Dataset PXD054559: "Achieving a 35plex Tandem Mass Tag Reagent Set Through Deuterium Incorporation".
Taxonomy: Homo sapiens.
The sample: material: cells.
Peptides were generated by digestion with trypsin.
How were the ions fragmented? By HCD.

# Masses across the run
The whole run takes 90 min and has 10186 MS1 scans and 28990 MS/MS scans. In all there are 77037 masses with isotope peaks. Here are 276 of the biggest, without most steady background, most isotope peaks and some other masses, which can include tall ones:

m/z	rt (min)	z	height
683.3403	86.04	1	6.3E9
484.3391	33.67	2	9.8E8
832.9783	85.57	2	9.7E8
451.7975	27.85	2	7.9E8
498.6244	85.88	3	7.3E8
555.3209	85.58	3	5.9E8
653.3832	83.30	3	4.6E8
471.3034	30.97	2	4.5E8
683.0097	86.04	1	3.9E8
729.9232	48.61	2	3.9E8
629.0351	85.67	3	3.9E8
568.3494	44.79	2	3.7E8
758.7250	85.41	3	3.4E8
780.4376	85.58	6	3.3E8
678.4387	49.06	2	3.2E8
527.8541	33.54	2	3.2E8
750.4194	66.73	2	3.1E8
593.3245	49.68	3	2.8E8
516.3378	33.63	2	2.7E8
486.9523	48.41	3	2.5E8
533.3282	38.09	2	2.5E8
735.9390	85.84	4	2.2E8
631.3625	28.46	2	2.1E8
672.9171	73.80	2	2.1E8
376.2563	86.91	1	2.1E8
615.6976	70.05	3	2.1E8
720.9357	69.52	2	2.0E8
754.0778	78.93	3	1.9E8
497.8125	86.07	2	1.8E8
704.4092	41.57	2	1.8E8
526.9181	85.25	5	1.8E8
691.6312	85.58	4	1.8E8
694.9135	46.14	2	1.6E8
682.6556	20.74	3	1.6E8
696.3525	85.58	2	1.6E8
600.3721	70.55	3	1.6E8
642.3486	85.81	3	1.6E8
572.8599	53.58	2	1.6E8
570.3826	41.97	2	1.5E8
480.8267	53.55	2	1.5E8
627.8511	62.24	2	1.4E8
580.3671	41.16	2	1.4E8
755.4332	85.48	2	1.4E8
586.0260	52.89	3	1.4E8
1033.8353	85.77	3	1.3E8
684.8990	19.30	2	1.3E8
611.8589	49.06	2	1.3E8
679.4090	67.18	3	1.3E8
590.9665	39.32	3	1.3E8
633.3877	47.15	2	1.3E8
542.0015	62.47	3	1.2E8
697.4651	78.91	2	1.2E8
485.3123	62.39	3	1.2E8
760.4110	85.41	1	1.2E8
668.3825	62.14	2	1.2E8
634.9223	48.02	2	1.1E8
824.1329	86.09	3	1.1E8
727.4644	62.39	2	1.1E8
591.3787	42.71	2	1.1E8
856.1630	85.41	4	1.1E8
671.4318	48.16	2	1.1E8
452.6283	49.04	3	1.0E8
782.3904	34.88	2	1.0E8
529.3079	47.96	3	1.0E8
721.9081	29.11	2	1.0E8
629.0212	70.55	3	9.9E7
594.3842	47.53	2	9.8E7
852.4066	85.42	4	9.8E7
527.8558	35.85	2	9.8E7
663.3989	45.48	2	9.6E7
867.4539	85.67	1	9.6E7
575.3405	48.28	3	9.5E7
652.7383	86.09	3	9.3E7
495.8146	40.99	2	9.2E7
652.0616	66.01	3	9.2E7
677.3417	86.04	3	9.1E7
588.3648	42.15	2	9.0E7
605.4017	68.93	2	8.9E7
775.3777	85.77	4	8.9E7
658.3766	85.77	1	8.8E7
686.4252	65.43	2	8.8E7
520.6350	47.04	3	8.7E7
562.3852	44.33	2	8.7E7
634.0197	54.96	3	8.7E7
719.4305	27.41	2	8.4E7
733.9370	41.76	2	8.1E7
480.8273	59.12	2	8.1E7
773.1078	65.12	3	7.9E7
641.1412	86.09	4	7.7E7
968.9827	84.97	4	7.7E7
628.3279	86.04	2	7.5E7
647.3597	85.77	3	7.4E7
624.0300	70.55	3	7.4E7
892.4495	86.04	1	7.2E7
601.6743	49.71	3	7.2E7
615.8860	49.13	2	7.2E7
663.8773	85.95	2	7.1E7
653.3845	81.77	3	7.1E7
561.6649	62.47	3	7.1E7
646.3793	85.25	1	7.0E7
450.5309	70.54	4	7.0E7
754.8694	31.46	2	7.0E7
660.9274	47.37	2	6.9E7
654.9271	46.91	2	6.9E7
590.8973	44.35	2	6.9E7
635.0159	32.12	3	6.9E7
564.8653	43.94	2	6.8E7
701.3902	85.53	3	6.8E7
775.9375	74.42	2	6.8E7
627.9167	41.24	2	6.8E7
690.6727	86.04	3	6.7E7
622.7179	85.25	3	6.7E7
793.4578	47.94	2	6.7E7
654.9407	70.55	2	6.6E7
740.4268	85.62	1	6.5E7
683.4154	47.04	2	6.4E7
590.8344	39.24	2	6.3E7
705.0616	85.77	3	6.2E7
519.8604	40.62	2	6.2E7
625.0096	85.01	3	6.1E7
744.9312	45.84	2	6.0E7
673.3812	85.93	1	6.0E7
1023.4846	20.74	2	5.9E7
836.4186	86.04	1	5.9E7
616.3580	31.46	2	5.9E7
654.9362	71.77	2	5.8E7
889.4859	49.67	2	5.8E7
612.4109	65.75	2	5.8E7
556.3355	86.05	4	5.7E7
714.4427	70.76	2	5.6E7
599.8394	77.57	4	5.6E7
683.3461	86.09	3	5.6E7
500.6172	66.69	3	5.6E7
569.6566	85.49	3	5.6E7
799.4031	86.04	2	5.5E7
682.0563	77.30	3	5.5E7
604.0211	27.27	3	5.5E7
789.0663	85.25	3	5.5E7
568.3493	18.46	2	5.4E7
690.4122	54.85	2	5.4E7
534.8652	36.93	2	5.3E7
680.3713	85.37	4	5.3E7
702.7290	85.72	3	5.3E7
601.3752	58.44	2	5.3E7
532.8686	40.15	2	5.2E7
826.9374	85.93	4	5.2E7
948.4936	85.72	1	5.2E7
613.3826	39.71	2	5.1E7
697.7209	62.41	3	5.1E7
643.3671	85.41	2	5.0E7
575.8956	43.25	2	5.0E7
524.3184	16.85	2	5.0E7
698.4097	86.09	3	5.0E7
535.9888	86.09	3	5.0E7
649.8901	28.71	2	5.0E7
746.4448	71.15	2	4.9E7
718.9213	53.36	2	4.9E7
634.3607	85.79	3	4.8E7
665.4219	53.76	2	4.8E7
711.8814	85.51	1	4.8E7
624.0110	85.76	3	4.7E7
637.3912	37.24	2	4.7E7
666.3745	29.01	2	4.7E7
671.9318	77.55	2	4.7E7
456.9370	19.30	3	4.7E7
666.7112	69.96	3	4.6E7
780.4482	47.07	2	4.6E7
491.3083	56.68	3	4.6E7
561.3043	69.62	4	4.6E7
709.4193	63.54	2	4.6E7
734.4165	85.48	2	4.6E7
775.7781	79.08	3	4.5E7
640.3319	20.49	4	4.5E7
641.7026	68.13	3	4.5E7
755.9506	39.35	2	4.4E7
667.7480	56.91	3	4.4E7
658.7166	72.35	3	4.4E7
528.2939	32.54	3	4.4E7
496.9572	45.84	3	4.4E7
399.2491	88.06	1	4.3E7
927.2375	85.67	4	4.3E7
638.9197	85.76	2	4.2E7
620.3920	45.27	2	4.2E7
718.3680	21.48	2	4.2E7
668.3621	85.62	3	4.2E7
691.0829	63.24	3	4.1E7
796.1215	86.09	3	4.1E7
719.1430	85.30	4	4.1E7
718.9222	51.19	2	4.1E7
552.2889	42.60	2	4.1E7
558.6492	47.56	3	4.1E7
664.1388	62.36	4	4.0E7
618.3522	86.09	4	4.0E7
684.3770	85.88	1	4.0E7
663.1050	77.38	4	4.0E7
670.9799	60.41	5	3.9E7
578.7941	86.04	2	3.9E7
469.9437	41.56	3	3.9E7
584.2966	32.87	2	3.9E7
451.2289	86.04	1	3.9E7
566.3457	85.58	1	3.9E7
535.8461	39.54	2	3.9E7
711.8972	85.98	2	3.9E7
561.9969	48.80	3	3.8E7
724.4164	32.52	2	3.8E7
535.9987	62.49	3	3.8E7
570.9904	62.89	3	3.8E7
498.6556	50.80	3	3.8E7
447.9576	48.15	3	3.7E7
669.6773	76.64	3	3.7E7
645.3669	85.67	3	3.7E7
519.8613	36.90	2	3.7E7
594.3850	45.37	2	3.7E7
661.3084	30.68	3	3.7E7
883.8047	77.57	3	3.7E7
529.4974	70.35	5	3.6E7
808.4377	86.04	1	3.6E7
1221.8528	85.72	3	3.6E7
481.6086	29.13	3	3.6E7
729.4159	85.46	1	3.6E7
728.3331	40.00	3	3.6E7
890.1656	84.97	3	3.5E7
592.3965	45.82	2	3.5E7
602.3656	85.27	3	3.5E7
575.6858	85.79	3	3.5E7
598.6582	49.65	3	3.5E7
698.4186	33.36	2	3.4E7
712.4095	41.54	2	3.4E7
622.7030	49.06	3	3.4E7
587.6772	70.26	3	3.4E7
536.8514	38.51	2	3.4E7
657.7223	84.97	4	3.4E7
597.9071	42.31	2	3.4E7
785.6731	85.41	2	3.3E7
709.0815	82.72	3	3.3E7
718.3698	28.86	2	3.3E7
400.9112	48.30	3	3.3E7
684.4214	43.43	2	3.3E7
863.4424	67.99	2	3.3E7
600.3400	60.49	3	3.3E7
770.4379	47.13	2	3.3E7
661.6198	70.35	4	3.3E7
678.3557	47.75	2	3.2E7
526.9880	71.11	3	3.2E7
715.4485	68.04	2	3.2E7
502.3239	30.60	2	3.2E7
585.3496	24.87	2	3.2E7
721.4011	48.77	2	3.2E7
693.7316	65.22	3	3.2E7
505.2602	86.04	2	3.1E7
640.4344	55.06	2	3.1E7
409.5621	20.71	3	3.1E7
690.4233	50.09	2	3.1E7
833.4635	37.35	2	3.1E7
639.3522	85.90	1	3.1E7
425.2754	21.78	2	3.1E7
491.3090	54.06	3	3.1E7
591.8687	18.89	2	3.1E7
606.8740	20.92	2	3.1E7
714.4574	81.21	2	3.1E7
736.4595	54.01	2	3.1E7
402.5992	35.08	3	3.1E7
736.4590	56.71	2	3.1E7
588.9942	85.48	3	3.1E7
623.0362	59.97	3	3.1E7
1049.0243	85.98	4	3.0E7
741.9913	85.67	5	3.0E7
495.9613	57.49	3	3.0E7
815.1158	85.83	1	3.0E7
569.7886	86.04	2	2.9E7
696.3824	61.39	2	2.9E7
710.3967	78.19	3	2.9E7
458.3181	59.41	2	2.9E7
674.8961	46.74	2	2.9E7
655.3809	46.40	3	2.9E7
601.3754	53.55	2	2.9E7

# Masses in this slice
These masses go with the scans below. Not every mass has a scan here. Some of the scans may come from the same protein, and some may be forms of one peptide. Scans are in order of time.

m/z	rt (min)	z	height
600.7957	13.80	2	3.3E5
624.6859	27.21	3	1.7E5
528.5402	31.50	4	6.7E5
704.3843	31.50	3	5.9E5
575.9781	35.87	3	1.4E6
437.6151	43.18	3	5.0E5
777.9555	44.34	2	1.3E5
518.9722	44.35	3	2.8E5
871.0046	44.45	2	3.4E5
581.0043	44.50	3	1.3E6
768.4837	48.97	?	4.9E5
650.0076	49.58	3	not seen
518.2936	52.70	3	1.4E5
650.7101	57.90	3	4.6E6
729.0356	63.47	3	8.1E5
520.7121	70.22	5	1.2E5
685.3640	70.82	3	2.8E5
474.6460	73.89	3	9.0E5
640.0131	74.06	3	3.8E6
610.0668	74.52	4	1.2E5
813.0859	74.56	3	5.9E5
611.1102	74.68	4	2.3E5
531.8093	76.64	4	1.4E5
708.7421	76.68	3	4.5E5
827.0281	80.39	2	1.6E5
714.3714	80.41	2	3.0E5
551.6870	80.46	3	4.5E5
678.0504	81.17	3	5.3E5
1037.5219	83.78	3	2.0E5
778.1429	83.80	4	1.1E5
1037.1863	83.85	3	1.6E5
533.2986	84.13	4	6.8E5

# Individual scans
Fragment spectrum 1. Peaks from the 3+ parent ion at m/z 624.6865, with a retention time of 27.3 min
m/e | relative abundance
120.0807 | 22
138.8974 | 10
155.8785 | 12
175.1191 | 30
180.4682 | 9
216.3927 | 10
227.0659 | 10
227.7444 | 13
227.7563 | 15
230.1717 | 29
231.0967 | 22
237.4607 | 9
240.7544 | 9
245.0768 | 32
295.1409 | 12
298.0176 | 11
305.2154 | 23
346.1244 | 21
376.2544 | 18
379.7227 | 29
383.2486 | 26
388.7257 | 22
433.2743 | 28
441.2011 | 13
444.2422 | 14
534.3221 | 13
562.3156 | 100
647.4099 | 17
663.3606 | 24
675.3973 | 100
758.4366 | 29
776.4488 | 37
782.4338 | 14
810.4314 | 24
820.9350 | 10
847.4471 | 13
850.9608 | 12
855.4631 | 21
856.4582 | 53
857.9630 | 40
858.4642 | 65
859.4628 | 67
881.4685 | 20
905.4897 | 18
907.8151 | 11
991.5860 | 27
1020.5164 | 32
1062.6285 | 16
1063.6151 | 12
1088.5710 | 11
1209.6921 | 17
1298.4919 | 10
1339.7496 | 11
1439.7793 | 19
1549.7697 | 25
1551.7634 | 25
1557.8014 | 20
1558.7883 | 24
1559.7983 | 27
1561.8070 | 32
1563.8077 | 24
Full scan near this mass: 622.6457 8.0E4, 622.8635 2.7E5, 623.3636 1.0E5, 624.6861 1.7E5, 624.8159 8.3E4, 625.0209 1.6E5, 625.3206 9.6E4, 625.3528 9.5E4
Assignments: 120.0807 [imm(F)], 175.1191 [y1], 305.2154 [intact tag], 383.2486 [y4^2+], 433.2743 [b1], 534.3221 [b2], 647.4099 [y3-17], 663.3606 [b3], 782.4338 [a4], 810.4314 [b4], 881.4685 [b5], 991.5860 [y6], 1062.6285 [y7], 1209.6921 [y8], 1439.7793 [y10]
Suggested sequence: (tmtpro)-QTEFAPETGK(tmtpro)R
Confidence: 99%
Protein: ARL14 effector protein (ARL14EP, Q8N8R7)

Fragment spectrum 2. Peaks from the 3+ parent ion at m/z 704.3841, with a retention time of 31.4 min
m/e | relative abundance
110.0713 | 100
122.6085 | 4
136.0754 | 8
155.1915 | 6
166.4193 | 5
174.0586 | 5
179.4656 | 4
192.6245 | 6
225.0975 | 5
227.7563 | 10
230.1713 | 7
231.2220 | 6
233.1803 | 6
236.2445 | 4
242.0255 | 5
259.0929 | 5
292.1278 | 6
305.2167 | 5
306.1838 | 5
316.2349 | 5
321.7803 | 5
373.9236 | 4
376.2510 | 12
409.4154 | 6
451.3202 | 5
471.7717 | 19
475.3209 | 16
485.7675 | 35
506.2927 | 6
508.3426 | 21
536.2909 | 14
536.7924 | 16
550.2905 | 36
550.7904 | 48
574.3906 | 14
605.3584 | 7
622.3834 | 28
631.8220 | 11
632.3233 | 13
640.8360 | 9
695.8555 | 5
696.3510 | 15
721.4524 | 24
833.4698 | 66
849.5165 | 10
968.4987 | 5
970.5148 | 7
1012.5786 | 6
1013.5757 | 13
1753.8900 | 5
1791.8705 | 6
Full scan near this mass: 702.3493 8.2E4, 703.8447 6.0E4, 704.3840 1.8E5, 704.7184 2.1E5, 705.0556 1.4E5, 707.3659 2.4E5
Assignments: 110.0713 [imm(H)], 136.0754 [imm(Y)], 292.1278 [internal-YQ], 305.2167 [intact tag], 376.2510 [b1], 451.3202 [y1], 475.3209 [b2], 485.7675 [b7^2+], 508.3426 [y2], 550.2905 [b8^2+], 550.7904 [b8^2+ 13C], 574.3906 [b3], 605.3584 [y3-17], 622.3834 [y3], 631.8220 [b9^2+], 632.3233 [b9^2+ 13C], 695.8555 [b10^2+], 721.4524 [y4], 833.4698 [b6], 849.5165 [y5], 1012.5786 [y6]
Suggested sequence: (tmtpro)-AVVGSDHEYQVNGK(tmtpro)
Confidence: 99%
Protein: Septin-9 (SEPTIN9, Q9UHD8)

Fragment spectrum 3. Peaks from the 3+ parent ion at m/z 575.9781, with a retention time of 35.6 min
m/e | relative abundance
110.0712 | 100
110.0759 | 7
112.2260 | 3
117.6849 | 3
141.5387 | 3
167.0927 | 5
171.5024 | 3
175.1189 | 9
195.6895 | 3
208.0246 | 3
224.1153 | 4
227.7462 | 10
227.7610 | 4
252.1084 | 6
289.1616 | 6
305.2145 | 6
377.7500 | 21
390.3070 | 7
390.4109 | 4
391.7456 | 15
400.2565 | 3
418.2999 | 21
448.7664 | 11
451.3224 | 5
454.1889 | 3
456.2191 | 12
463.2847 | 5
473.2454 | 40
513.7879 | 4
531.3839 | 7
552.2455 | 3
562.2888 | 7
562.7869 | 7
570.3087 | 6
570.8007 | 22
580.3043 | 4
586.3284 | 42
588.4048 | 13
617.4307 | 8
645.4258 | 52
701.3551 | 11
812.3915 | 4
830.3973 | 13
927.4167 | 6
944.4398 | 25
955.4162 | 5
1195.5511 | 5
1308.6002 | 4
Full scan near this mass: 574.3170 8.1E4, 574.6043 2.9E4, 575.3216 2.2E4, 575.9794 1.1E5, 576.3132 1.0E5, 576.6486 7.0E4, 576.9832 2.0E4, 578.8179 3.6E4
Assignments: 110.0712 [imm(H)], 175.1189 [y1], 224.1153 [internal-HN-28], 252.1084 [internal-HN], 289.1616 [y2], 305.2145 [intact tag], 390.3070 [a1], 391.7456 [b5^2+], 418.2999 [b1], 448.7664 [b6^2+], 456.2191 [y4-17], 473.2454 [y4], 531.3839 [b2], 562.2888 [b8-17^2+], 562.7869 [b8-17^2+ 13C], 570.3087 [prec-17^3+], 570.8007 [b8^2+], 586.3284 [y5], 588.4048 [b3], 617.4307 [a4], 645.4258 [b4], 701.3551 [y6], 812.3915 [y7-18], 830.3973 [y7], 927.4167 [y8-17], 944.4398 [y8], 1195.5511 [y11]
Suggested sequence: (tmtpro)-LLGGHNEDLPSNR
Confidence: 99%
Protein: BUD13 homolog (BUD13, Q9BRD0)

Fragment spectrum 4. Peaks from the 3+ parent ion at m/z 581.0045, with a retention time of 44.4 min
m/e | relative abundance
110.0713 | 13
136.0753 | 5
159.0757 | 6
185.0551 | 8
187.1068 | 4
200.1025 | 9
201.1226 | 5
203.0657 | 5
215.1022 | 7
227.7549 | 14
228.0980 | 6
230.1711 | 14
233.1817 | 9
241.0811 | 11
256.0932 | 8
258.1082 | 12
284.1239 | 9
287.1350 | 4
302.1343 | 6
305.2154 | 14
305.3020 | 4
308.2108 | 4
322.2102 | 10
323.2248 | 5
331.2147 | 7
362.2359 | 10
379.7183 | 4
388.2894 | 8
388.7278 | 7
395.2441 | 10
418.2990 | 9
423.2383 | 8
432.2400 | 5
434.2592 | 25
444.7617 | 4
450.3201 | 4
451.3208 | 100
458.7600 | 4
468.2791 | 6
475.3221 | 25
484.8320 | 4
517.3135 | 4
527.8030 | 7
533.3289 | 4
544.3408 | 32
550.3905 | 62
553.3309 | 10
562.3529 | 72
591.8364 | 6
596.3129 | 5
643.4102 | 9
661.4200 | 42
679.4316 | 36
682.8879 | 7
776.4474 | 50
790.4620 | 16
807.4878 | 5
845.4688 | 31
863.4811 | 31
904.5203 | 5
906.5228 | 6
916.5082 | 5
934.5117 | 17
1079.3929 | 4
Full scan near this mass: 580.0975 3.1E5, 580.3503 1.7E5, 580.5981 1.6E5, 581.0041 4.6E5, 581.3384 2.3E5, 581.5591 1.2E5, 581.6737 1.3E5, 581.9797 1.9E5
Assignments: 159.0757 [internal-SA], 185.0551 [internal-DS-18], 187.1068 [internal-SV], 200.1025 [internal-AQ], 201.1226 [internal-LS], 203.0657 [internal-DS], 215.1022 [internal-VD], 258.1082 [internal-QE], 284.1239 [internal-SVD-18], 287.1350 [internal-SAQ], 302.1343 [internal-SVD], 305.2154 [intact tag], 331.2147 [y3-18^2+], 362.2359 [b1], 395.2441 [y4-18^2+], 451.3208 [y1], 475.3221 [b2], 544.3408 [b3-18], 550.3905 [y2], 562.3529 [b3], 643.4102 [b4-18], 661.4200 [b4], 679.4316 [y3], 776.4474 [b5], 790.4620 [y4-17], 807.4878 [y4], 845.4688 [b6-18], 863.4811 [b6], 906.5228 [a7], 916.5082 [b7-18], 934.5117 [b7]
Suggested sequence: (tmtpro)-GLSVDSAQEVK(tmtpro)
Confidence: 99%
Protein: Transformation/transcription domain-associated protein (TRRAP, Q9Y4A5)

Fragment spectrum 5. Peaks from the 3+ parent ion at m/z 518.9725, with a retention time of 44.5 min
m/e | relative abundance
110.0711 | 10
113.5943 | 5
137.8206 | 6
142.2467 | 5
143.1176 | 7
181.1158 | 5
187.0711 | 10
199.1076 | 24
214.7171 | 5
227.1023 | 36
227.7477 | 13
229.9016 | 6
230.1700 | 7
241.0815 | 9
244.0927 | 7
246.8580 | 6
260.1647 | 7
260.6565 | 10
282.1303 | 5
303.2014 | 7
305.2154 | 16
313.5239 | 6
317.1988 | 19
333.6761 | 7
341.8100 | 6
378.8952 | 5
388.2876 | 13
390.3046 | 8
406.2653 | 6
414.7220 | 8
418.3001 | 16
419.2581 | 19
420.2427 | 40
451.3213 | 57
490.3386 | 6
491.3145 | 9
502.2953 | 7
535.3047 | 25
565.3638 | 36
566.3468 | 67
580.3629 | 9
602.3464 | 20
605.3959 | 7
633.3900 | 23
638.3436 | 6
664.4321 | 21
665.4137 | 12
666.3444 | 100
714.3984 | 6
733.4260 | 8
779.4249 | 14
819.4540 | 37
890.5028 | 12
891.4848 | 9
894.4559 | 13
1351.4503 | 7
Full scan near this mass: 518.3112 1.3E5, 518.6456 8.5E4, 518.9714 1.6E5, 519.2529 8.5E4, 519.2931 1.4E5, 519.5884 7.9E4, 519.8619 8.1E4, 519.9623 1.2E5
Assignments: 305.2154 [intact tag], 419.2581 [b1], 451.3213 [y1], 502.2953 [b2-18], 566.3468 [y2], 605.3959 [a3], 633.3900 [b3], 665.4137 [y3], 819.4540 [b5]
Suggested sequence: (tmtpro)-NTLADAVDK(tmtpro)
Confidence: 99%
Protein: Transformation/transcription domain-associated protein (TRRAP, Q9Y4A5)

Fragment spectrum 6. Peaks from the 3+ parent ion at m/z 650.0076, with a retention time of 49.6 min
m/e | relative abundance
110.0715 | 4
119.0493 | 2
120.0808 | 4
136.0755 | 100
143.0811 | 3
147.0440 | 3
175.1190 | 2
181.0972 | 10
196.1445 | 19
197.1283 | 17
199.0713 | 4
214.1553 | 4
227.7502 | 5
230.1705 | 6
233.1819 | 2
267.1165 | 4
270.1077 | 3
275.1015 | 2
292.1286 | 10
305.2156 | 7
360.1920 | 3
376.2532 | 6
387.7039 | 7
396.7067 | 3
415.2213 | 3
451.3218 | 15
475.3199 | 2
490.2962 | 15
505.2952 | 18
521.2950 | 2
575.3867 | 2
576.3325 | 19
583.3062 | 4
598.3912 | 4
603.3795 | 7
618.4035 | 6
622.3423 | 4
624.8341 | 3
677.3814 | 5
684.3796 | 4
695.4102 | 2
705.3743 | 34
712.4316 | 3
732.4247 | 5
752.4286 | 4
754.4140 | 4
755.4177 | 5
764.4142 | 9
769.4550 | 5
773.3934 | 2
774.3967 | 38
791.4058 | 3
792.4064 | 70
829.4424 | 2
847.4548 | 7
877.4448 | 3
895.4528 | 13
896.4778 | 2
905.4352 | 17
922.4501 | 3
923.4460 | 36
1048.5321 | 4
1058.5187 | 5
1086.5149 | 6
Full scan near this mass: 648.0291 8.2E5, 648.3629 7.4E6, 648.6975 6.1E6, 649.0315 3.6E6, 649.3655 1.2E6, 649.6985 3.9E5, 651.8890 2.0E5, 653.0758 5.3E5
Assignments: 120.0808 [imm(F)], 305.2156 [intact tag], 451.3218 [y1], 490.2962 [b2], 575.3867 [a3], 598.3912 [y2], 603.3795 [b3], 695.4102 [y3-17], 712.4316 [y3], 732.4247 [b4], 752.4286 [y4-17], 769.4550 [y4], 829.4424 [b5-18], 847.4548 [b5], 1048.5321 [b7]
Suggested sequence: (tmtpro)-GQLEDSNMGNFK(tmtpro)
Confidence: 90%
Protein: Sorting nexin-16 (SNX16, P57768)

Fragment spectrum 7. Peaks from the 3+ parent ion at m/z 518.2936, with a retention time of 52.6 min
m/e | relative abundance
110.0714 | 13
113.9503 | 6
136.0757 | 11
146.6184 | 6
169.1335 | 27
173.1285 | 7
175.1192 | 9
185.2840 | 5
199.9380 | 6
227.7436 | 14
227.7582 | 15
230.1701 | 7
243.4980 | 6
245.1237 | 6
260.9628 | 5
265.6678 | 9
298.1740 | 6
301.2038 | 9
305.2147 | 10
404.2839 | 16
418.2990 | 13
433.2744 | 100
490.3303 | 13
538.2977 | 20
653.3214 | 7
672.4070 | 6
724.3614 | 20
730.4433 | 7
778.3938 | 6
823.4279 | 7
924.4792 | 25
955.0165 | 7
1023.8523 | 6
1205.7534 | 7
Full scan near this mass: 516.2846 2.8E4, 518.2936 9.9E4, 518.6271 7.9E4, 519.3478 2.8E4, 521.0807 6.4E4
Assignments: 136.0757 [imm(Y)], 175.1192 [y1], 245.1237 [y2-17], 298.1740 [internal-PVT], 305.2147 [intact tag], 433.2744 [b1], 538.2977 [y4], 653.3214 [y5], 724.3614 [y6], 730.4433 [b4], 823.4279 [y7], 924.4792 [y8]
Suggested sequence: (tmtpro)-QPVTVADYISR
Confidence: 99%
Protein: RNA-binding protein FXR2 (FXR2, P51116)

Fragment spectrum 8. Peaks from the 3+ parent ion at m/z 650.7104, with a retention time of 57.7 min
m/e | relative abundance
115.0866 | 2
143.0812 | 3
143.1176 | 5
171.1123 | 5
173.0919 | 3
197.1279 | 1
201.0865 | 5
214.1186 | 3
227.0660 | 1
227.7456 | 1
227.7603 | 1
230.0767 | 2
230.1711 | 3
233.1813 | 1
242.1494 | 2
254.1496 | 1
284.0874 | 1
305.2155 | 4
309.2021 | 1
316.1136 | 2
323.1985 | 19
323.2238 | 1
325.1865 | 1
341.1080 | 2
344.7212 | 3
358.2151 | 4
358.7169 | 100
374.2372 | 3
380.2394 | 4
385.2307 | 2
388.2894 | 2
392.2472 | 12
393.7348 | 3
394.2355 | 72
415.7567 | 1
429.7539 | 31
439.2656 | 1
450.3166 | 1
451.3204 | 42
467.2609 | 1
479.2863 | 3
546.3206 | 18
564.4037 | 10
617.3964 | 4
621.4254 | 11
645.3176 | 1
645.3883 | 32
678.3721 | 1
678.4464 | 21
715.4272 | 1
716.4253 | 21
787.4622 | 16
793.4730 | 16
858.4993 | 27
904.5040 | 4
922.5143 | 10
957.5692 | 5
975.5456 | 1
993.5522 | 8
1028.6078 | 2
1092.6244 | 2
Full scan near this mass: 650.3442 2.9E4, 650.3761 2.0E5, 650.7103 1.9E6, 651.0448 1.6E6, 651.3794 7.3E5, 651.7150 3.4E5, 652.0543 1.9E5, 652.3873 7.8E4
Assignments: 115.0866 [internal-AA-28], 143.0812 [internal-AA], 143.1176 [internal-VA-28], 171.1123 [internal-VA], 173.0919 [internal-AE-28], 201.0865 [internal-AE], 214.1186 [internal-AAA], 230.0767 [internal-DGG], 242.1494 [internal-VAA], 254.1496 [internal-PGV], 305.2155 [intact tag], 316.1136 [internal-AED], 325.1865 [internal-PGVA], 392.2472 [b1], 451.3204 [y1], 467.2609 [internal-PGVAAA], 546.3206 [b3], 564.4037 [y2], 617.3964 [a4], 621.4254 [y3], 645.3883 [b4], 678.4464 [y4], 716.4253 [b5], 787.4622 [b6], 793.4730 [y5], 858.4993 [b7], 904.5040 [y6-18], 922.5143 [y6], 957.5692 [b8], 975.5456 [y7-18], 993.5522 [y7], 1028.6078 [b9], 1092.6244 [y8]
Suggested sequence: (tmtpro)-SPGVAAAVAEDGGLK(tmtpro)
Confidence: 99%
Protein: DCN1-like protein 5 (DCUN1D5, Q9BTE7)

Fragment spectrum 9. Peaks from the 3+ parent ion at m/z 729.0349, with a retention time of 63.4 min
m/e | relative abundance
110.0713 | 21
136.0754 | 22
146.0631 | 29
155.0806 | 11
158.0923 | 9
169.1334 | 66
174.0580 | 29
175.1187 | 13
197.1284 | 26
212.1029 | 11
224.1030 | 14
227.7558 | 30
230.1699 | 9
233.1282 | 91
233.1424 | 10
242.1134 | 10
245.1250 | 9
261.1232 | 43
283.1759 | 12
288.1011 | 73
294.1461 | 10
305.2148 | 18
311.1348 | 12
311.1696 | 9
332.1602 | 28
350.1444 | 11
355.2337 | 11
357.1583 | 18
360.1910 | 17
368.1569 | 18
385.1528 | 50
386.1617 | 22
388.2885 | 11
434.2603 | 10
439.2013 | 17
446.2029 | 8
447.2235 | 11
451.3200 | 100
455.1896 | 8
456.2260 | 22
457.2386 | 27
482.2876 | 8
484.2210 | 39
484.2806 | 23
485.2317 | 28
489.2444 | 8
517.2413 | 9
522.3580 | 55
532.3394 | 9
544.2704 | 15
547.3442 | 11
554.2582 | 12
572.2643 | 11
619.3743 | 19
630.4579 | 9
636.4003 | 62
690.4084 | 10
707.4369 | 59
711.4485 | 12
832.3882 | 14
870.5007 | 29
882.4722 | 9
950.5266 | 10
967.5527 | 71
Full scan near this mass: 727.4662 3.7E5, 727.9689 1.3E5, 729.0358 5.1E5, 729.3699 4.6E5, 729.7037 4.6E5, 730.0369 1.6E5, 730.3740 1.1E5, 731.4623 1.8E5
Assignments: 136.0754 [imm(Y)], 146.0631 [a1], 155.0806 [internal-PG], 169.1334 [internal-PV-28], 174.0580 [b1], 197.1284 [internal-PV], 212.1029 [internal-NP], 224.1030 [internal-SPG-18], 233.1282 [internal-PY-28], 242.1134 [internal-SPG], 261.1232 [internal-PY], 288.1011 [b2], 305.2148 [intact tag], 311.1696 [internal-NPV], 332.1602 [internal-PYA], 357.1583 [a3], 360.1910 [internal-PVY], 385.1528 [b3], 446.2029 [internal-PYAN], 447.2235 [internal-PVYS], 451.3200 [y1], 456.2260 [a4], 484.2210 [b4], 484.2806 [y6^2+], 485.2317 [internal-PGSSGV], 517.2413 [internal-PYANA], 522.3580 [y2], 619.3743 [y3-17], 636.4003 [y3], 690.4084 [y4-17], 707.4369 [y4], 870.5007 [y5], 950.5266 [y6-17], 967.5527 [y6]
Suggested sequence: (ac)-MNPVYSPGSSGVPYANAK(tmtpro)
Confidence: 99%
Protein: Myelin-associated neurite-outgrowth inhibitor (FAM168B, A1KXE4)

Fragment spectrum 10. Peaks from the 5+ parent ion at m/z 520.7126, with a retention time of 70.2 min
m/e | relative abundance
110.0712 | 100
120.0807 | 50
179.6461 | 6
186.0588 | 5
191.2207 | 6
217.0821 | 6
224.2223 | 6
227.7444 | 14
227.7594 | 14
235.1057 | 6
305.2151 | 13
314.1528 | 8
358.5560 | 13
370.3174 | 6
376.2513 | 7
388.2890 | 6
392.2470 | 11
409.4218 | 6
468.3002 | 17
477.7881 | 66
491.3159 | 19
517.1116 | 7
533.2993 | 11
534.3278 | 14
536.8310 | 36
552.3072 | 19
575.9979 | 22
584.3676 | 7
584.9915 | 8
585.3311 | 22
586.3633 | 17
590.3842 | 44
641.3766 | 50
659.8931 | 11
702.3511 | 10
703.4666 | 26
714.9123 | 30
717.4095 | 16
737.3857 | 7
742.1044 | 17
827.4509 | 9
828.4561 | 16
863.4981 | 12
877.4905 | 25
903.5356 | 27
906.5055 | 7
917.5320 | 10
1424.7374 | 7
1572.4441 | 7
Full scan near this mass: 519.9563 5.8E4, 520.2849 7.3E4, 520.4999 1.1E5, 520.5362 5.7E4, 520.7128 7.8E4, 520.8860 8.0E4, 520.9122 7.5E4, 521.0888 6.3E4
Assignments: 110.0712 [imm(H)], 120.0807 [imm(F)], 305.2151 [intact tag], 376.2513 [b1], 468.3002 [y5^2+], 477.7881 [b6^2+], 517.1116 [prec-18^5+], 534.3278 [b7^2+], 536.8310 [y6^2+], 586.3633 [y7^2+], 641.3766 [b9^2+], 659.8931 [y8^2+], 714.9123 [b10^2+], 717.4095 [y9^2+], 742.1044 [y16^3+]
Suggested sequence: (tmtpro)-APIRPDIVN(deam)FVHTNLRK(tmtpro)
Confidence: 99%
Protein: Large ribosomal subunit protein uL4 (RPL4, P36578)

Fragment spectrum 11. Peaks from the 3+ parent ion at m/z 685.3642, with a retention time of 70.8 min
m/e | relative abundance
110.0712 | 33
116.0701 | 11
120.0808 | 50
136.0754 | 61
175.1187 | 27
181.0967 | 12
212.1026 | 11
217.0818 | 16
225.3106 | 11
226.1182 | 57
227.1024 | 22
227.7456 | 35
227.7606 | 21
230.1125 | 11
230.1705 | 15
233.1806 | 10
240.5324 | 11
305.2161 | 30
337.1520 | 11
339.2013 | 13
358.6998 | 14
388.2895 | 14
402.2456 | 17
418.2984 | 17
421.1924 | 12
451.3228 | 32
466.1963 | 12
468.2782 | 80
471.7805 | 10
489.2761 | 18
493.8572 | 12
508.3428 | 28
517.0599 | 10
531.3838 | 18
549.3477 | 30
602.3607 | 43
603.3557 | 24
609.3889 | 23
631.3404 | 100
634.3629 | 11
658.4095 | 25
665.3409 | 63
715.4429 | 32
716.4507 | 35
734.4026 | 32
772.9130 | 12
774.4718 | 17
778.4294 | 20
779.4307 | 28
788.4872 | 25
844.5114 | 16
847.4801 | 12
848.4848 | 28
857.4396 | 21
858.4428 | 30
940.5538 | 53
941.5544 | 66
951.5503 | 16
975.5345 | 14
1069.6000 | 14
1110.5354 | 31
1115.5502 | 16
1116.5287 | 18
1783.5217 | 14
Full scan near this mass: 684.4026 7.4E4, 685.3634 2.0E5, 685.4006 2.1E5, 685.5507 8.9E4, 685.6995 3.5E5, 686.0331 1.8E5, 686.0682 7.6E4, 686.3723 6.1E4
Assignments: 136.0754 [imm(Y)], 175.1187 [y1], 305.2161 [intact tag], 339.2013 [internal-PQL], 402.2456 [y4], 468.2782 [b1], 489.2761 [y5], 602.3607 [y6], 631.3404 [b2], 715.4429 [y7], 857.4396 [b4], 940.5538 [y9], 1069.6000 [y10]
Suggested sequence: (tmtpro)-YYPEQEPQLLSGIGR
Confidence: 90%
Protein: Trafficking protein particle complex subunit 12 (TRAPPC12, Q8WVT3)

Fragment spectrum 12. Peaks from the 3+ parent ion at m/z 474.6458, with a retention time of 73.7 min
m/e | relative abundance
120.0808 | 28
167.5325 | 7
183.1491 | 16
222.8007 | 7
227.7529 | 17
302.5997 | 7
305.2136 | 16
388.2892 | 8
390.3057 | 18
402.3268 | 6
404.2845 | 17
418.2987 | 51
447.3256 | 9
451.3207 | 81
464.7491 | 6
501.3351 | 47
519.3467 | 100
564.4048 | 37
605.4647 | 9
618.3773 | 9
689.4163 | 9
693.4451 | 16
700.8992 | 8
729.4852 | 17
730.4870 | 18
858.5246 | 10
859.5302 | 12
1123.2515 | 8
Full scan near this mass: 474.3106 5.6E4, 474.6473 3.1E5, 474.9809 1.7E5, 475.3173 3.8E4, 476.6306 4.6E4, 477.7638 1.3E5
Assignments: 305.2136 [intact tag], 390.3057 [a1], 418.2987 [b1], 451.3207 [y1], 501.3351 [b2-18], 519.3467 [b2], 564.4048 [y2], 693.4451 [y3], 729.4852 [b4], 858.5246 [b5]
Suggested sequence: (tmtpro)-LTPLEIK(tmtpro)
Confidence: 75%
Runners-up: (tmtpro)-LTPLELK(tmtpro) (25%)
The I/L forms fit the peaks equally well.
Protein: CD2-associated protein (CD2AP, Q9Y5K6) (or a close relative)

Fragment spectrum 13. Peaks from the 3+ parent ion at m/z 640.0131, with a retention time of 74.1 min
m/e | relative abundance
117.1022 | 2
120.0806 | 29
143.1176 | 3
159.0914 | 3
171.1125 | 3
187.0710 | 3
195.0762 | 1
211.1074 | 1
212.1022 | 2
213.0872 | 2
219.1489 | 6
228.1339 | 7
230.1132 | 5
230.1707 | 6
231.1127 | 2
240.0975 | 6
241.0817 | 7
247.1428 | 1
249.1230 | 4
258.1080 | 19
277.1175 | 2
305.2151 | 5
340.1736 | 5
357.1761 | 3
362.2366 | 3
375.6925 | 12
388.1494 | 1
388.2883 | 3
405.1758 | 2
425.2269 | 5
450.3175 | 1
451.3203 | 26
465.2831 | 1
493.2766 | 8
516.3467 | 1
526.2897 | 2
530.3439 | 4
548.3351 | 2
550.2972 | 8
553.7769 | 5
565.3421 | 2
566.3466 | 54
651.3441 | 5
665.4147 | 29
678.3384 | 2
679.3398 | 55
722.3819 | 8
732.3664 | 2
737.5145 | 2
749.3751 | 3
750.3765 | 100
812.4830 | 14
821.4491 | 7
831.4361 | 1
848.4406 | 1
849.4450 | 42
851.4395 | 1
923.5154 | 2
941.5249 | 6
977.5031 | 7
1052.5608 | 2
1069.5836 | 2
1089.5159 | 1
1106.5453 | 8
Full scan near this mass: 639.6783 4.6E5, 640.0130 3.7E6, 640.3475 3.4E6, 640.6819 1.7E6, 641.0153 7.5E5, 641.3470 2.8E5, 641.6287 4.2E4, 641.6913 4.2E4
Assignments: 120.0806 [imm(F)], 143.1176 [internal-AV-28], 171.1125 [internal-AV], 187.0710 [internal-GE], 219.1489 [internal-FV-28], 228.1339 [internal-VQ], 230.1132 [internal-QE-28], 240.0975 [internal-QE-18], 247.1428 [internal-FV], 249.1230 [internal-EF-28], 258.1080 [internal-QE], 277.1175 [internal-EF], 305.2151 [intact tag], 357.1761 [internal-VQE], 362.2366 [b1], 405.1758 [internal-QEF], 451.3203 [y1], 465.2831 [a2], 493.2766 [b2], 526.2897 [y6-18^2+], 548.3351 [y2-18], 550.2972 [b3], 566.3466 [y2], 651.3441 [a4], 665.4147 [y3], 679.3398 [b4], 722.3819 [a5], 732.3664 [b5-18], 750.3765 [b5], 812.4830 [y4], 821.4491 [a6], 831.4361 [b6-18], 849.4450 [b6], 923.5154 [y5-18], 941.5249 [y5], 977.5031 [b7], 1052.5608 [y6-17], 1069.5836 [y6], 1089.5159 [b8-17], 1106.5453 [b8]
Suggested sequence: (tmtpro)-GMGEAVQEFVDK(tmtpro)
Confidence: 99%
Protein: Double-strand break repair protein MRE11 (MRE11, P49959)

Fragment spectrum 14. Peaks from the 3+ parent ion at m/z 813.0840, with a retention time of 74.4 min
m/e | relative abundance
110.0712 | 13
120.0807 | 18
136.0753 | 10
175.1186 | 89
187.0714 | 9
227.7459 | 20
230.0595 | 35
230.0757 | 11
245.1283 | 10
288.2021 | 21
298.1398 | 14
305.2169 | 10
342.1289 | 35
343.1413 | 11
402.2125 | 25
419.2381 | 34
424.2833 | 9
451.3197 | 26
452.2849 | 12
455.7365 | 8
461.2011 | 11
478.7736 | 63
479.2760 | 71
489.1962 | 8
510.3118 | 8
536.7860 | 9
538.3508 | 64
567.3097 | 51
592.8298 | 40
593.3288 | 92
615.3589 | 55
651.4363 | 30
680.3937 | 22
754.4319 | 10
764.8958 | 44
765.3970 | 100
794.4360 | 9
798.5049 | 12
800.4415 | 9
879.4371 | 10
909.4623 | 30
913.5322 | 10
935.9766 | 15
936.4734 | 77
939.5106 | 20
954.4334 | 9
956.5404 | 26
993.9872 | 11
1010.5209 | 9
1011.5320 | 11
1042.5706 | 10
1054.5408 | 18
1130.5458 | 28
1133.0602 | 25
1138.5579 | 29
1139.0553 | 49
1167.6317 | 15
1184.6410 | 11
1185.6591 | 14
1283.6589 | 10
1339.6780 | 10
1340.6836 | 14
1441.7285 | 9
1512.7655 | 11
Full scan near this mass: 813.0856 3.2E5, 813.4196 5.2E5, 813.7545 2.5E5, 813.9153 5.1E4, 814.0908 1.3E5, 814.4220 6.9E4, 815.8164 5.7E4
Assignments: 120.0807 [imm(F)], 175.1186 [y1], 187.0714 [internal-DA], 230.0757 [internal-ND], 245.1283 [internal-PF], 402.2125 [y3-17], 419.2381 [y3], 424.2833 [a1], 452.2849 [b1], 478.7736 [y8^2+], 479.2760 [y8^2+ 13C], 567.3097 [b2], 592.8298 [y10^2+], 615.3589 [y5], 680.3937 [b3], 754.4319 [y6-17], 764.8958 [y14^2+], 794.4360 [b4], 879.4371 [y16^2+], 909.4623 [b5], 935.9766 [y17^2+], 939.5106 [y8-17], 956.5404 [y8], 1054.5408 [y9-17], 1138.5579 [b8], 1167.6317 [y10-17], 1184.6410 [y10], 1339.6780 [y12-17], 1340.6836 [y12-17 13C]
Suggested sequence: (tmtpro)-FDINDATGDLDANRPVPFR
Confidence: 99%
Protein: Transformation/transcription domain-associated protein (TRRAP, Q9Y4A5)

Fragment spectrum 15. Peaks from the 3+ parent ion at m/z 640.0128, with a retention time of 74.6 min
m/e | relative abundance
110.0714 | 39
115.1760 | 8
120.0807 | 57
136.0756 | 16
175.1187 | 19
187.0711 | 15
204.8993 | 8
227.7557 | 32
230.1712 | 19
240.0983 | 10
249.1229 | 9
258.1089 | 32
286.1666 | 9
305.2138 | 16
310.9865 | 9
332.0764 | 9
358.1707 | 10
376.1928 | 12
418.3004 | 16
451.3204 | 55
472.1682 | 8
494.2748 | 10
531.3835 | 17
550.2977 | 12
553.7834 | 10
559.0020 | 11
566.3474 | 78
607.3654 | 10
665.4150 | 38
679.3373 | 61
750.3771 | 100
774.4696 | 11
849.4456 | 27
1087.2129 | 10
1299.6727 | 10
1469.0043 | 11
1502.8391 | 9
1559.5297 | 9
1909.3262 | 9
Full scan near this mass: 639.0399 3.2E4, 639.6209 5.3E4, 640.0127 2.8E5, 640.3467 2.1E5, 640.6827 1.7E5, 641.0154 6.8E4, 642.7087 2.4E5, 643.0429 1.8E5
The same precursor as scan 13. Recurring here: that scan's b3, b4, b5, b6, y1, y2 and y3.
Assignments: 120.0807 [imm(F)], 187.0711 [internal-GE], 240.0983 [internal-QE-18], 258.1089 [internal-QE], 305.2138 [intact tag], 451.3204 [y1], 550.2977 [b3], 566.3474 [y2], 665.4150 [y3], 679.3373 [b4], 750.3771 [b5], 849.4456 [b6]
Suggested sequence: (tmtpro)-GMGEAVQEFVDK(tmtpro)
Confidence: 99%
Protein: Double-strand break repair protein MRE11 (MRE11, P49959)

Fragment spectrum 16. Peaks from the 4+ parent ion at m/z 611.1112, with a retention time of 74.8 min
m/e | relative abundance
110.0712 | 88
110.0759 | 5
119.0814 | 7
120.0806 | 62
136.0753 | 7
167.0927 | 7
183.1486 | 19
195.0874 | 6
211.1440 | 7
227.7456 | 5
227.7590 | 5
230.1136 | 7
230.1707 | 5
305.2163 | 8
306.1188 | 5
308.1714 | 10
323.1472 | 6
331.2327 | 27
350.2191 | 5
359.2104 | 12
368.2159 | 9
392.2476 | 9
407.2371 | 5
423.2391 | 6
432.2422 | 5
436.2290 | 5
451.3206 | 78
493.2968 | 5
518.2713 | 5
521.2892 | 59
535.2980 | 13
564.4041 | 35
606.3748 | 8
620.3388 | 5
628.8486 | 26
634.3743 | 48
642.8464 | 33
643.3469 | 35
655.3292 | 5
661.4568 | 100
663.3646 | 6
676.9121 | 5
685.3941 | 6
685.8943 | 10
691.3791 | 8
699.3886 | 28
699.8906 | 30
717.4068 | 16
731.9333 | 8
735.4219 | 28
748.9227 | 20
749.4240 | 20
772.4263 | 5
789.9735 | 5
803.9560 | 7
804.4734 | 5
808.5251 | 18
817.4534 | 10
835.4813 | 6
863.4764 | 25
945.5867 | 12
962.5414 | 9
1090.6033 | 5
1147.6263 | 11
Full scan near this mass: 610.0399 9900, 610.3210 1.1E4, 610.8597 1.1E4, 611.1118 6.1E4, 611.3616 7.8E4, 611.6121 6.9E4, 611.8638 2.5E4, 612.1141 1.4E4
Assignments: 110.0712 [imm(H)], 120.0806 [imm(F)], 167.0927 [internal-GH-28], 183.1486 [internal-PL-28], 195.0874 [internal-GH], 211.1440 [internal-PL], 230.1136 [internal-TQ], 305.2163 [intact tag], 308.1714 [internal-GHL], 323.1472 [internal-QGH], 331.2327 [y3^2+], 350.2191 [internal-HLV], 392.2476 [b1], 407.2371 [internal-GHLV], 436.2290 [internal-QGHL], 451.3206 [y1], 493.2968 [a2], 521.2892 [b2], 564.4041 [y2], 606.3748 [a3], 634.3743 [b3], 642.8464 [b9^2+], 643.3469 [b9^2+ 13C], 661.4568 [y3], 699.3886 [b10^2+], 699.8906 [b10^2+ 13C], 717.4068 [b4-18], 731.9333 [y10-17^2+], 735.4219 [b4], 748.9227 [b11^2+], 749.4240 [b11^2+ 13C], 789.9735 [y11^2+], 808.5251 [y4], 817.4534 [b12^2+], 835.4813 [a5], 863.4764 [b5], 945.5867 [y5], 962.5414 [b6], 1090.6033 [b7], 1147.6263 [b8]
Suggested sequence: (tmtpro)-SELTQVQGHLVHFPLK(tmtpro)
Confidence: 99%
Protein: Phospholipase D2 (PLD2, O14939)

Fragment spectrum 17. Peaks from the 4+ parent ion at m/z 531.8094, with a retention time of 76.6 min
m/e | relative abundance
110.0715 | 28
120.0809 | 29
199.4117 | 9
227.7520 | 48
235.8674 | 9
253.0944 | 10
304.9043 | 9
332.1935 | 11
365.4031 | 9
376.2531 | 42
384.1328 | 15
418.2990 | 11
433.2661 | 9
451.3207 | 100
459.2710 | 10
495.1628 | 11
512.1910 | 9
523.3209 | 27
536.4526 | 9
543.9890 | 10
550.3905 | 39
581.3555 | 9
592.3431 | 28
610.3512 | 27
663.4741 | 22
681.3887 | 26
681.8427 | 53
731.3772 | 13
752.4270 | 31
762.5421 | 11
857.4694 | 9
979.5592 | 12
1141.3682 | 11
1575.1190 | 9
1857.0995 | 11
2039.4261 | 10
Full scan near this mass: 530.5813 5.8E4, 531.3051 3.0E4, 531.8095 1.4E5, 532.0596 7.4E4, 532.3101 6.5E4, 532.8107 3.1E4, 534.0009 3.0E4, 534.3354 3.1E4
Assignments: 110.0715 [imm(H)], 120.0809 [imm(F)], 253.0944 [internal-HD], 376.2531 [b1], 384.1328 [internal-MHD], 451.3207 [y1], 512.1910 [internal-QMHD], 523.3209 [b2], 550.3905 [y2], 592.3431 [b3-18], 610.3512 [b3], 663.4741 [y3], 681.3887 [b4], 681.8427 [b10^2+], 731.3772 [b11^2+], 752.4270 [b5], 762.5421 [y4], 979.5592 [b7]
Suggested sequence: (tmtpro)-AFSAAVQMHDVLVK(tmtpro)
Confidence: 99%
Protein: Transformation/transcription domain-associated protein (TRRAP, Q9Y4A5)

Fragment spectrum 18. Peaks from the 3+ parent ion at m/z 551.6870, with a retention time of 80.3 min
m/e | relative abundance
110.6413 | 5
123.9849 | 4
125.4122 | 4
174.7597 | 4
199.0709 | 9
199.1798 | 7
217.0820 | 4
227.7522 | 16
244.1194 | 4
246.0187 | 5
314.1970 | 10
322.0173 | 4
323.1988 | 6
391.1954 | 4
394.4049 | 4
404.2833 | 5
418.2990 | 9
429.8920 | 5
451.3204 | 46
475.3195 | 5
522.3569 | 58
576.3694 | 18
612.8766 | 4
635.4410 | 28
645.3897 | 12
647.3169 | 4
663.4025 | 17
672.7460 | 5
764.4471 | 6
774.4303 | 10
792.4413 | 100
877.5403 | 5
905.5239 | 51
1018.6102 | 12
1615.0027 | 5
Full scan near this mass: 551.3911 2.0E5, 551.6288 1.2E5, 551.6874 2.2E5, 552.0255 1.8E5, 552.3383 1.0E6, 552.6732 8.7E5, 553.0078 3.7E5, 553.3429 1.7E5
Assignments: 199.0709 [internal-SE-18], 217.0820 [internal-SE], 418.2990 [b1], 451.3204 [y1], 475.3195 [b2], 522.3569 [y2], 576.3694 [b3], 635.4410 [y3], 645.3897 [b4-18], 663.4025 [b4], 764.4471 [a5], 774.4303 [b5-18], 792.4413 [b5], 905.5239 [b6], 1018.6102 [b7]
Suggested sequence: (tmtpro)-LGTSELLLAK(tmtpro)
Confidence: 99%
Protein: Arf-GAP with SH3 domain, ANK repeat and PH domain-containing protein 1 (ASAP1, Q9ULH1) (or a close relative)

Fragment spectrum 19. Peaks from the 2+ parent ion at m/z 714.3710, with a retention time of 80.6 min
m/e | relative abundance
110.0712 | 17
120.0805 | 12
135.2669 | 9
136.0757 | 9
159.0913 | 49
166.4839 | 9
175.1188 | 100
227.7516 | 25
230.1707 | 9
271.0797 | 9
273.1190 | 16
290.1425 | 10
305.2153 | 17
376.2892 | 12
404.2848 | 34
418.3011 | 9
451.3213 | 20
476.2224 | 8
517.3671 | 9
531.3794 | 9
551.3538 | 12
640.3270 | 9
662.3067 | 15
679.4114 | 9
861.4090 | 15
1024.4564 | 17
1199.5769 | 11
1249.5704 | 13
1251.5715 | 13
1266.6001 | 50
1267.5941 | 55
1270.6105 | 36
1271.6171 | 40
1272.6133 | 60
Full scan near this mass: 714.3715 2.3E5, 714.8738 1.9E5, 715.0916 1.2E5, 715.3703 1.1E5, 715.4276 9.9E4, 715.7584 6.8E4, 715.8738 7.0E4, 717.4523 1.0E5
Assignments: 120.0805 [imm(F)], 159.0913 [imm(W)], 175.1188 [y1], 273.1190 [y2-17], 290.1425 [y2], 305.2153 [intact tag], 376.2892 [a1], 404.2848 [b1], 476.2224 [y3], 551.3538 [b2], 662.3067 [y4], 679.4114 [b3], 1024.4564 [y7]
Suggested sequence: (tmtpro)-VFQSWWDR
Confidence: 99%
Protein: Bcl2-associated agonist of cell death (BAD, Q92934)

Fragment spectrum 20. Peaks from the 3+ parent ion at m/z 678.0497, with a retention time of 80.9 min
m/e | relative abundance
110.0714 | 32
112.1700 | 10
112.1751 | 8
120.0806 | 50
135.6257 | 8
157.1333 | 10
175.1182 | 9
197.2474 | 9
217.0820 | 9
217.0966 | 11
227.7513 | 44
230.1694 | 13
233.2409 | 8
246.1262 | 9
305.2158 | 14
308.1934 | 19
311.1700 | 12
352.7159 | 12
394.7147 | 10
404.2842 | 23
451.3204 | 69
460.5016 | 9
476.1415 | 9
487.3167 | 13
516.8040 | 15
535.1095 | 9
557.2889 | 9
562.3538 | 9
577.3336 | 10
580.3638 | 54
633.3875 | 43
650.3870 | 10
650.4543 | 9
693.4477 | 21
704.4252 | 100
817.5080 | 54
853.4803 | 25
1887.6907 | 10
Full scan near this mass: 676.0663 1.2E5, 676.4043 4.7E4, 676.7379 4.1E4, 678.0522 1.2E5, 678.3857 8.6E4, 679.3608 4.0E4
Assignments: 120.0806 [imm(F)], 305.2158 [intact tag], 404.2842 [b1], 451.3204 [y1], 487.3167 [b2-18], 562.3538 [y2-18], 580.3638 [y2], 633.3875 [b3], 693.4477 [y3], 704.4252 [b4], 817.5080 [b5], 853.4803 [y4]
Suggested sequence: (tmtpro)-VTQAIQSFC(cam)LEK(tmtpro)
Confidence: 99%
Protein: Double-strand break repair protein MRE11 (MRE11, P49959)

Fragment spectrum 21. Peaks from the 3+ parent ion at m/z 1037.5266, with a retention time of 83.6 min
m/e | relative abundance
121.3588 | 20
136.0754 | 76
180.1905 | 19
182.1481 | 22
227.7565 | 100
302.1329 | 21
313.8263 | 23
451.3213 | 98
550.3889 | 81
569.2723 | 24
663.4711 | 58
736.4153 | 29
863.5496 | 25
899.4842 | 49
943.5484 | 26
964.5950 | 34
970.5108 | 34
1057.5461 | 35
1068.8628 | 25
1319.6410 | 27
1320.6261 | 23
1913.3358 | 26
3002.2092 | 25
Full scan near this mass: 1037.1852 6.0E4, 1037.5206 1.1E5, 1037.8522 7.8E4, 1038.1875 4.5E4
Assignments: 136.0754 [imm(Y)], 302.1329 [internal-TAE], 451.3213 [y1], 550.3889 [y2], 663.4711 [y3], 736.4153 [b5], 863.5496 [y5], 899.4842 [b6], 964.5950 [y6], 970.5108 [b7], 1057.5461 [b8], 1319.6410 [b10]
Suggested sequence: (tmtpro)-SLSSGYASFDYEDAGYQTAELVK(tmtpro) via the M+1 peak
Confidence: 90%
Protein: Translation factor GUF1, mitochondrial (GUF1, Q8N442)

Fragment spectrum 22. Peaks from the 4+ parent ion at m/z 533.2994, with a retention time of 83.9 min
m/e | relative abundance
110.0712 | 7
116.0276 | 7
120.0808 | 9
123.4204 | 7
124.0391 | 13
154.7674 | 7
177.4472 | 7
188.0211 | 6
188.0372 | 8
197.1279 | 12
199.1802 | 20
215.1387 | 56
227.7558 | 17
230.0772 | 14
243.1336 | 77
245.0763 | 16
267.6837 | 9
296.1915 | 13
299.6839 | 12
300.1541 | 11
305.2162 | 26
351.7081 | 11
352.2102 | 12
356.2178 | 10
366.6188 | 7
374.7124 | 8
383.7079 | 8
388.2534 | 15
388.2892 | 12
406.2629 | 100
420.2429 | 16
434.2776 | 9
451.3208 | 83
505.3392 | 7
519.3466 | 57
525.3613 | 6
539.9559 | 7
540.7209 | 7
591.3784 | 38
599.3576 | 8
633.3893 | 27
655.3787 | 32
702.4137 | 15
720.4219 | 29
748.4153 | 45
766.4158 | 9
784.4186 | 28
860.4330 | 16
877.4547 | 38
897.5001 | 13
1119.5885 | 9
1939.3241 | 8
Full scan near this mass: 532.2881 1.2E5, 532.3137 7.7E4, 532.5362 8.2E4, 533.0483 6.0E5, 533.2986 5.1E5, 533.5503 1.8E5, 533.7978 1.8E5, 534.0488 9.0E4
Assignments: no ion series assigned
Suggested sequence: unknown

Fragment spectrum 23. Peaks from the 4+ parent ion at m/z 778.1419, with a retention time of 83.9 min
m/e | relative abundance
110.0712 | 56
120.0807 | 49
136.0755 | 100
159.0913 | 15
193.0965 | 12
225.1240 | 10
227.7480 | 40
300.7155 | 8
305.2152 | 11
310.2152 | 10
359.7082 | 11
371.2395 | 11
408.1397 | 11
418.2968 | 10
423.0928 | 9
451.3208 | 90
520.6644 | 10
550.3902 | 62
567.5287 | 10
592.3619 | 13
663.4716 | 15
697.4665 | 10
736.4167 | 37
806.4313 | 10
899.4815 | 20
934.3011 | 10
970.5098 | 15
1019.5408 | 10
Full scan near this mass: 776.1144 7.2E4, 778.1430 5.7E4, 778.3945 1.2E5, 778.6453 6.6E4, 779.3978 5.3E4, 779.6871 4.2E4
Assignments: 120.0807 [imm(F)], 136.0755 [imm(Y)], 305.2152 [intact tag], 408.1397 [internal-DYE], 451.3208 [y1], 550.3902 [y2], 592.3619 [b3], 663.4716 [y3], 736.4167 [b5], 899.4815 [b6], 970.5098 [b7]
Suggested sequence: (tmtpro)-SLSSGYASFDYEDAGYQTAELVK(tmtpro)
Confidence: 90%
Protein: Translation factor GUF1, mitochondrial (GUF1, Q8N442)

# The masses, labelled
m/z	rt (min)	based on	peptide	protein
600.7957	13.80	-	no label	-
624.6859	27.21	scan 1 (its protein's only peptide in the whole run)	(tmtpro)-QTEFAPETGK(tmtpro)R	ARL14EP (rests on one peptide)
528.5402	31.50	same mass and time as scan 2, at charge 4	(tmtpro)-AVVGSDHEYQVNGK(tmtpro)	SEPTIN9
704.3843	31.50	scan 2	(tmtpro)-AVVGSDHEYQVNGK(tmtpro)	SEPTIN9
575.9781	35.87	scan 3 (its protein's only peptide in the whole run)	(tmtpro)-LLGGHNEDLPSNR	BUD13 (rests on one peptide)
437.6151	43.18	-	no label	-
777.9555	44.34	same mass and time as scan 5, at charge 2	(tmtpro)-NTLADAVDK(tmtpro)	TRRAP
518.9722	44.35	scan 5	(tmtpro)-NTLADAVDK(tmtpro)	TRRAP
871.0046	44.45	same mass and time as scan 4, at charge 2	(tmtpro)-GLSVDSAQEVK(tmtpro)	TRRAP
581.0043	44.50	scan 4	(tmtpro)-GLSVDSAQEVK(tmtpro)	TRRAP
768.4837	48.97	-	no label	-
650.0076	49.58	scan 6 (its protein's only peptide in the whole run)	(tmtpro)-GQLEDSNMGNFK(tmtpro)	SNX16 (rests on one peptide)
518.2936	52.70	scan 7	(tmtpro)-QPVTVADYISR	FXR2
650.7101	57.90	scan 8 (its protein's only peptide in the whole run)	(tmtpro)-SPGVAAAVAEDGGLK(tmtpro)	DCUN1D5 (rests on one peptide)
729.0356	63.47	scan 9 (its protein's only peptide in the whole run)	(ac)-MNPVYSPGSSGVPYANAK(tmtpro)	FAM168B (rests on one peptide)
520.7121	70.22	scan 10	(tmtpro)-APIRPDIVN(deam)FVHTNLRK(tmtpro)	RPL4
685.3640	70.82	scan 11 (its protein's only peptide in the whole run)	(tmtpro)-YYPEQEPQLLSGIGR	TRAPPC12 (rests on one peptide)
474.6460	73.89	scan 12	(tmtpro)-LTPLEIK(tmtpro) (I or L uncertain)	CD2AP (or a close relative)
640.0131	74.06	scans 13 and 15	(tmtpro)-GMGEAVQEFVDK(tmtpro)	MRE11
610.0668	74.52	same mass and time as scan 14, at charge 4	(tmtpro)-FDINDATGDLDANRPVPFR	TRRAP
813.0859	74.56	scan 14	(tmtpro)-FDINDATGDLDANRPVPFR	TRRAP
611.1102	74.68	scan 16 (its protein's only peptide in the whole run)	(tmtpro)-SELTQVQGHLVHFPLK(tmtpro)	PLD2 (rests on one peptide)
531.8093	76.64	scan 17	(tmtpro)-AFSAAVQMHDVLVK(tmtpro)	TRRAP
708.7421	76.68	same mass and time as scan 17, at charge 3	(tmtpro)-AFSAAVQMHDVLVK(tmtpro)	TRRAP
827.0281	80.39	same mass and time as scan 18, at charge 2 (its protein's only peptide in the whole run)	(tmtpro)-LGTSELLLAK(tmtpro)	ASAP1 (or a close relative) (rests on one peptide)
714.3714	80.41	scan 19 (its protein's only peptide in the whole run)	(tmtpro)-VFQSWWDR	BAD (rests on one peptide)
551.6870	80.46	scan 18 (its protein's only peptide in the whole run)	(tmtpro)-LGTSELLLAK(tmtpro)	ASAP1 (or a close relative) (rests on one peptide)
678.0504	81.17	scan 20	(tmtpro)-VTQAIQSFC(cam)LEK(tmtpro)	MRE11
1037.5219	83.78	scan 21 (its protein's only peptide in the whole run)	(tmtpro)-SLSSGYASFDYEDAGYQTAELVK(tmtpro) via the M+1 peak	GUF1 (rests on one peptide)
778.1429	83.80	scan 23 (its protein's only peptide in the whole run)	(tmtpro)-SLSSGYASFDYEDAGYQTAELVK(tmtpro)	GUF1 (rests on one peptide)
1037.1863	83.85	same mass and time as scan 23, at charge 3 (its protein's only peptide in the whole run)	(tmtpro)-SLSSGYASFDYEDAGYQTAELVK(tmtpro)	GUF1 (rests on one peptide)
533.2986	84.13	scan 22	no label	-

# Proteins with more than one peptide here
- Scans 4, 5, 14 and 17: 4 peptides of Transformation/transcription domain-associated protein (TRRAP, Q9Y4A5). These scans cover residues 2049-2059, 3141-3154, 3213-3221 and 3712-3730 of its 3859 residues.
- Scans 13, 15 and 20: 2 peptides of Double-strand break repair protein MRE11 (MRE11, P49959). These scans cover residues 328-339 and 453-464 of its 708 residues.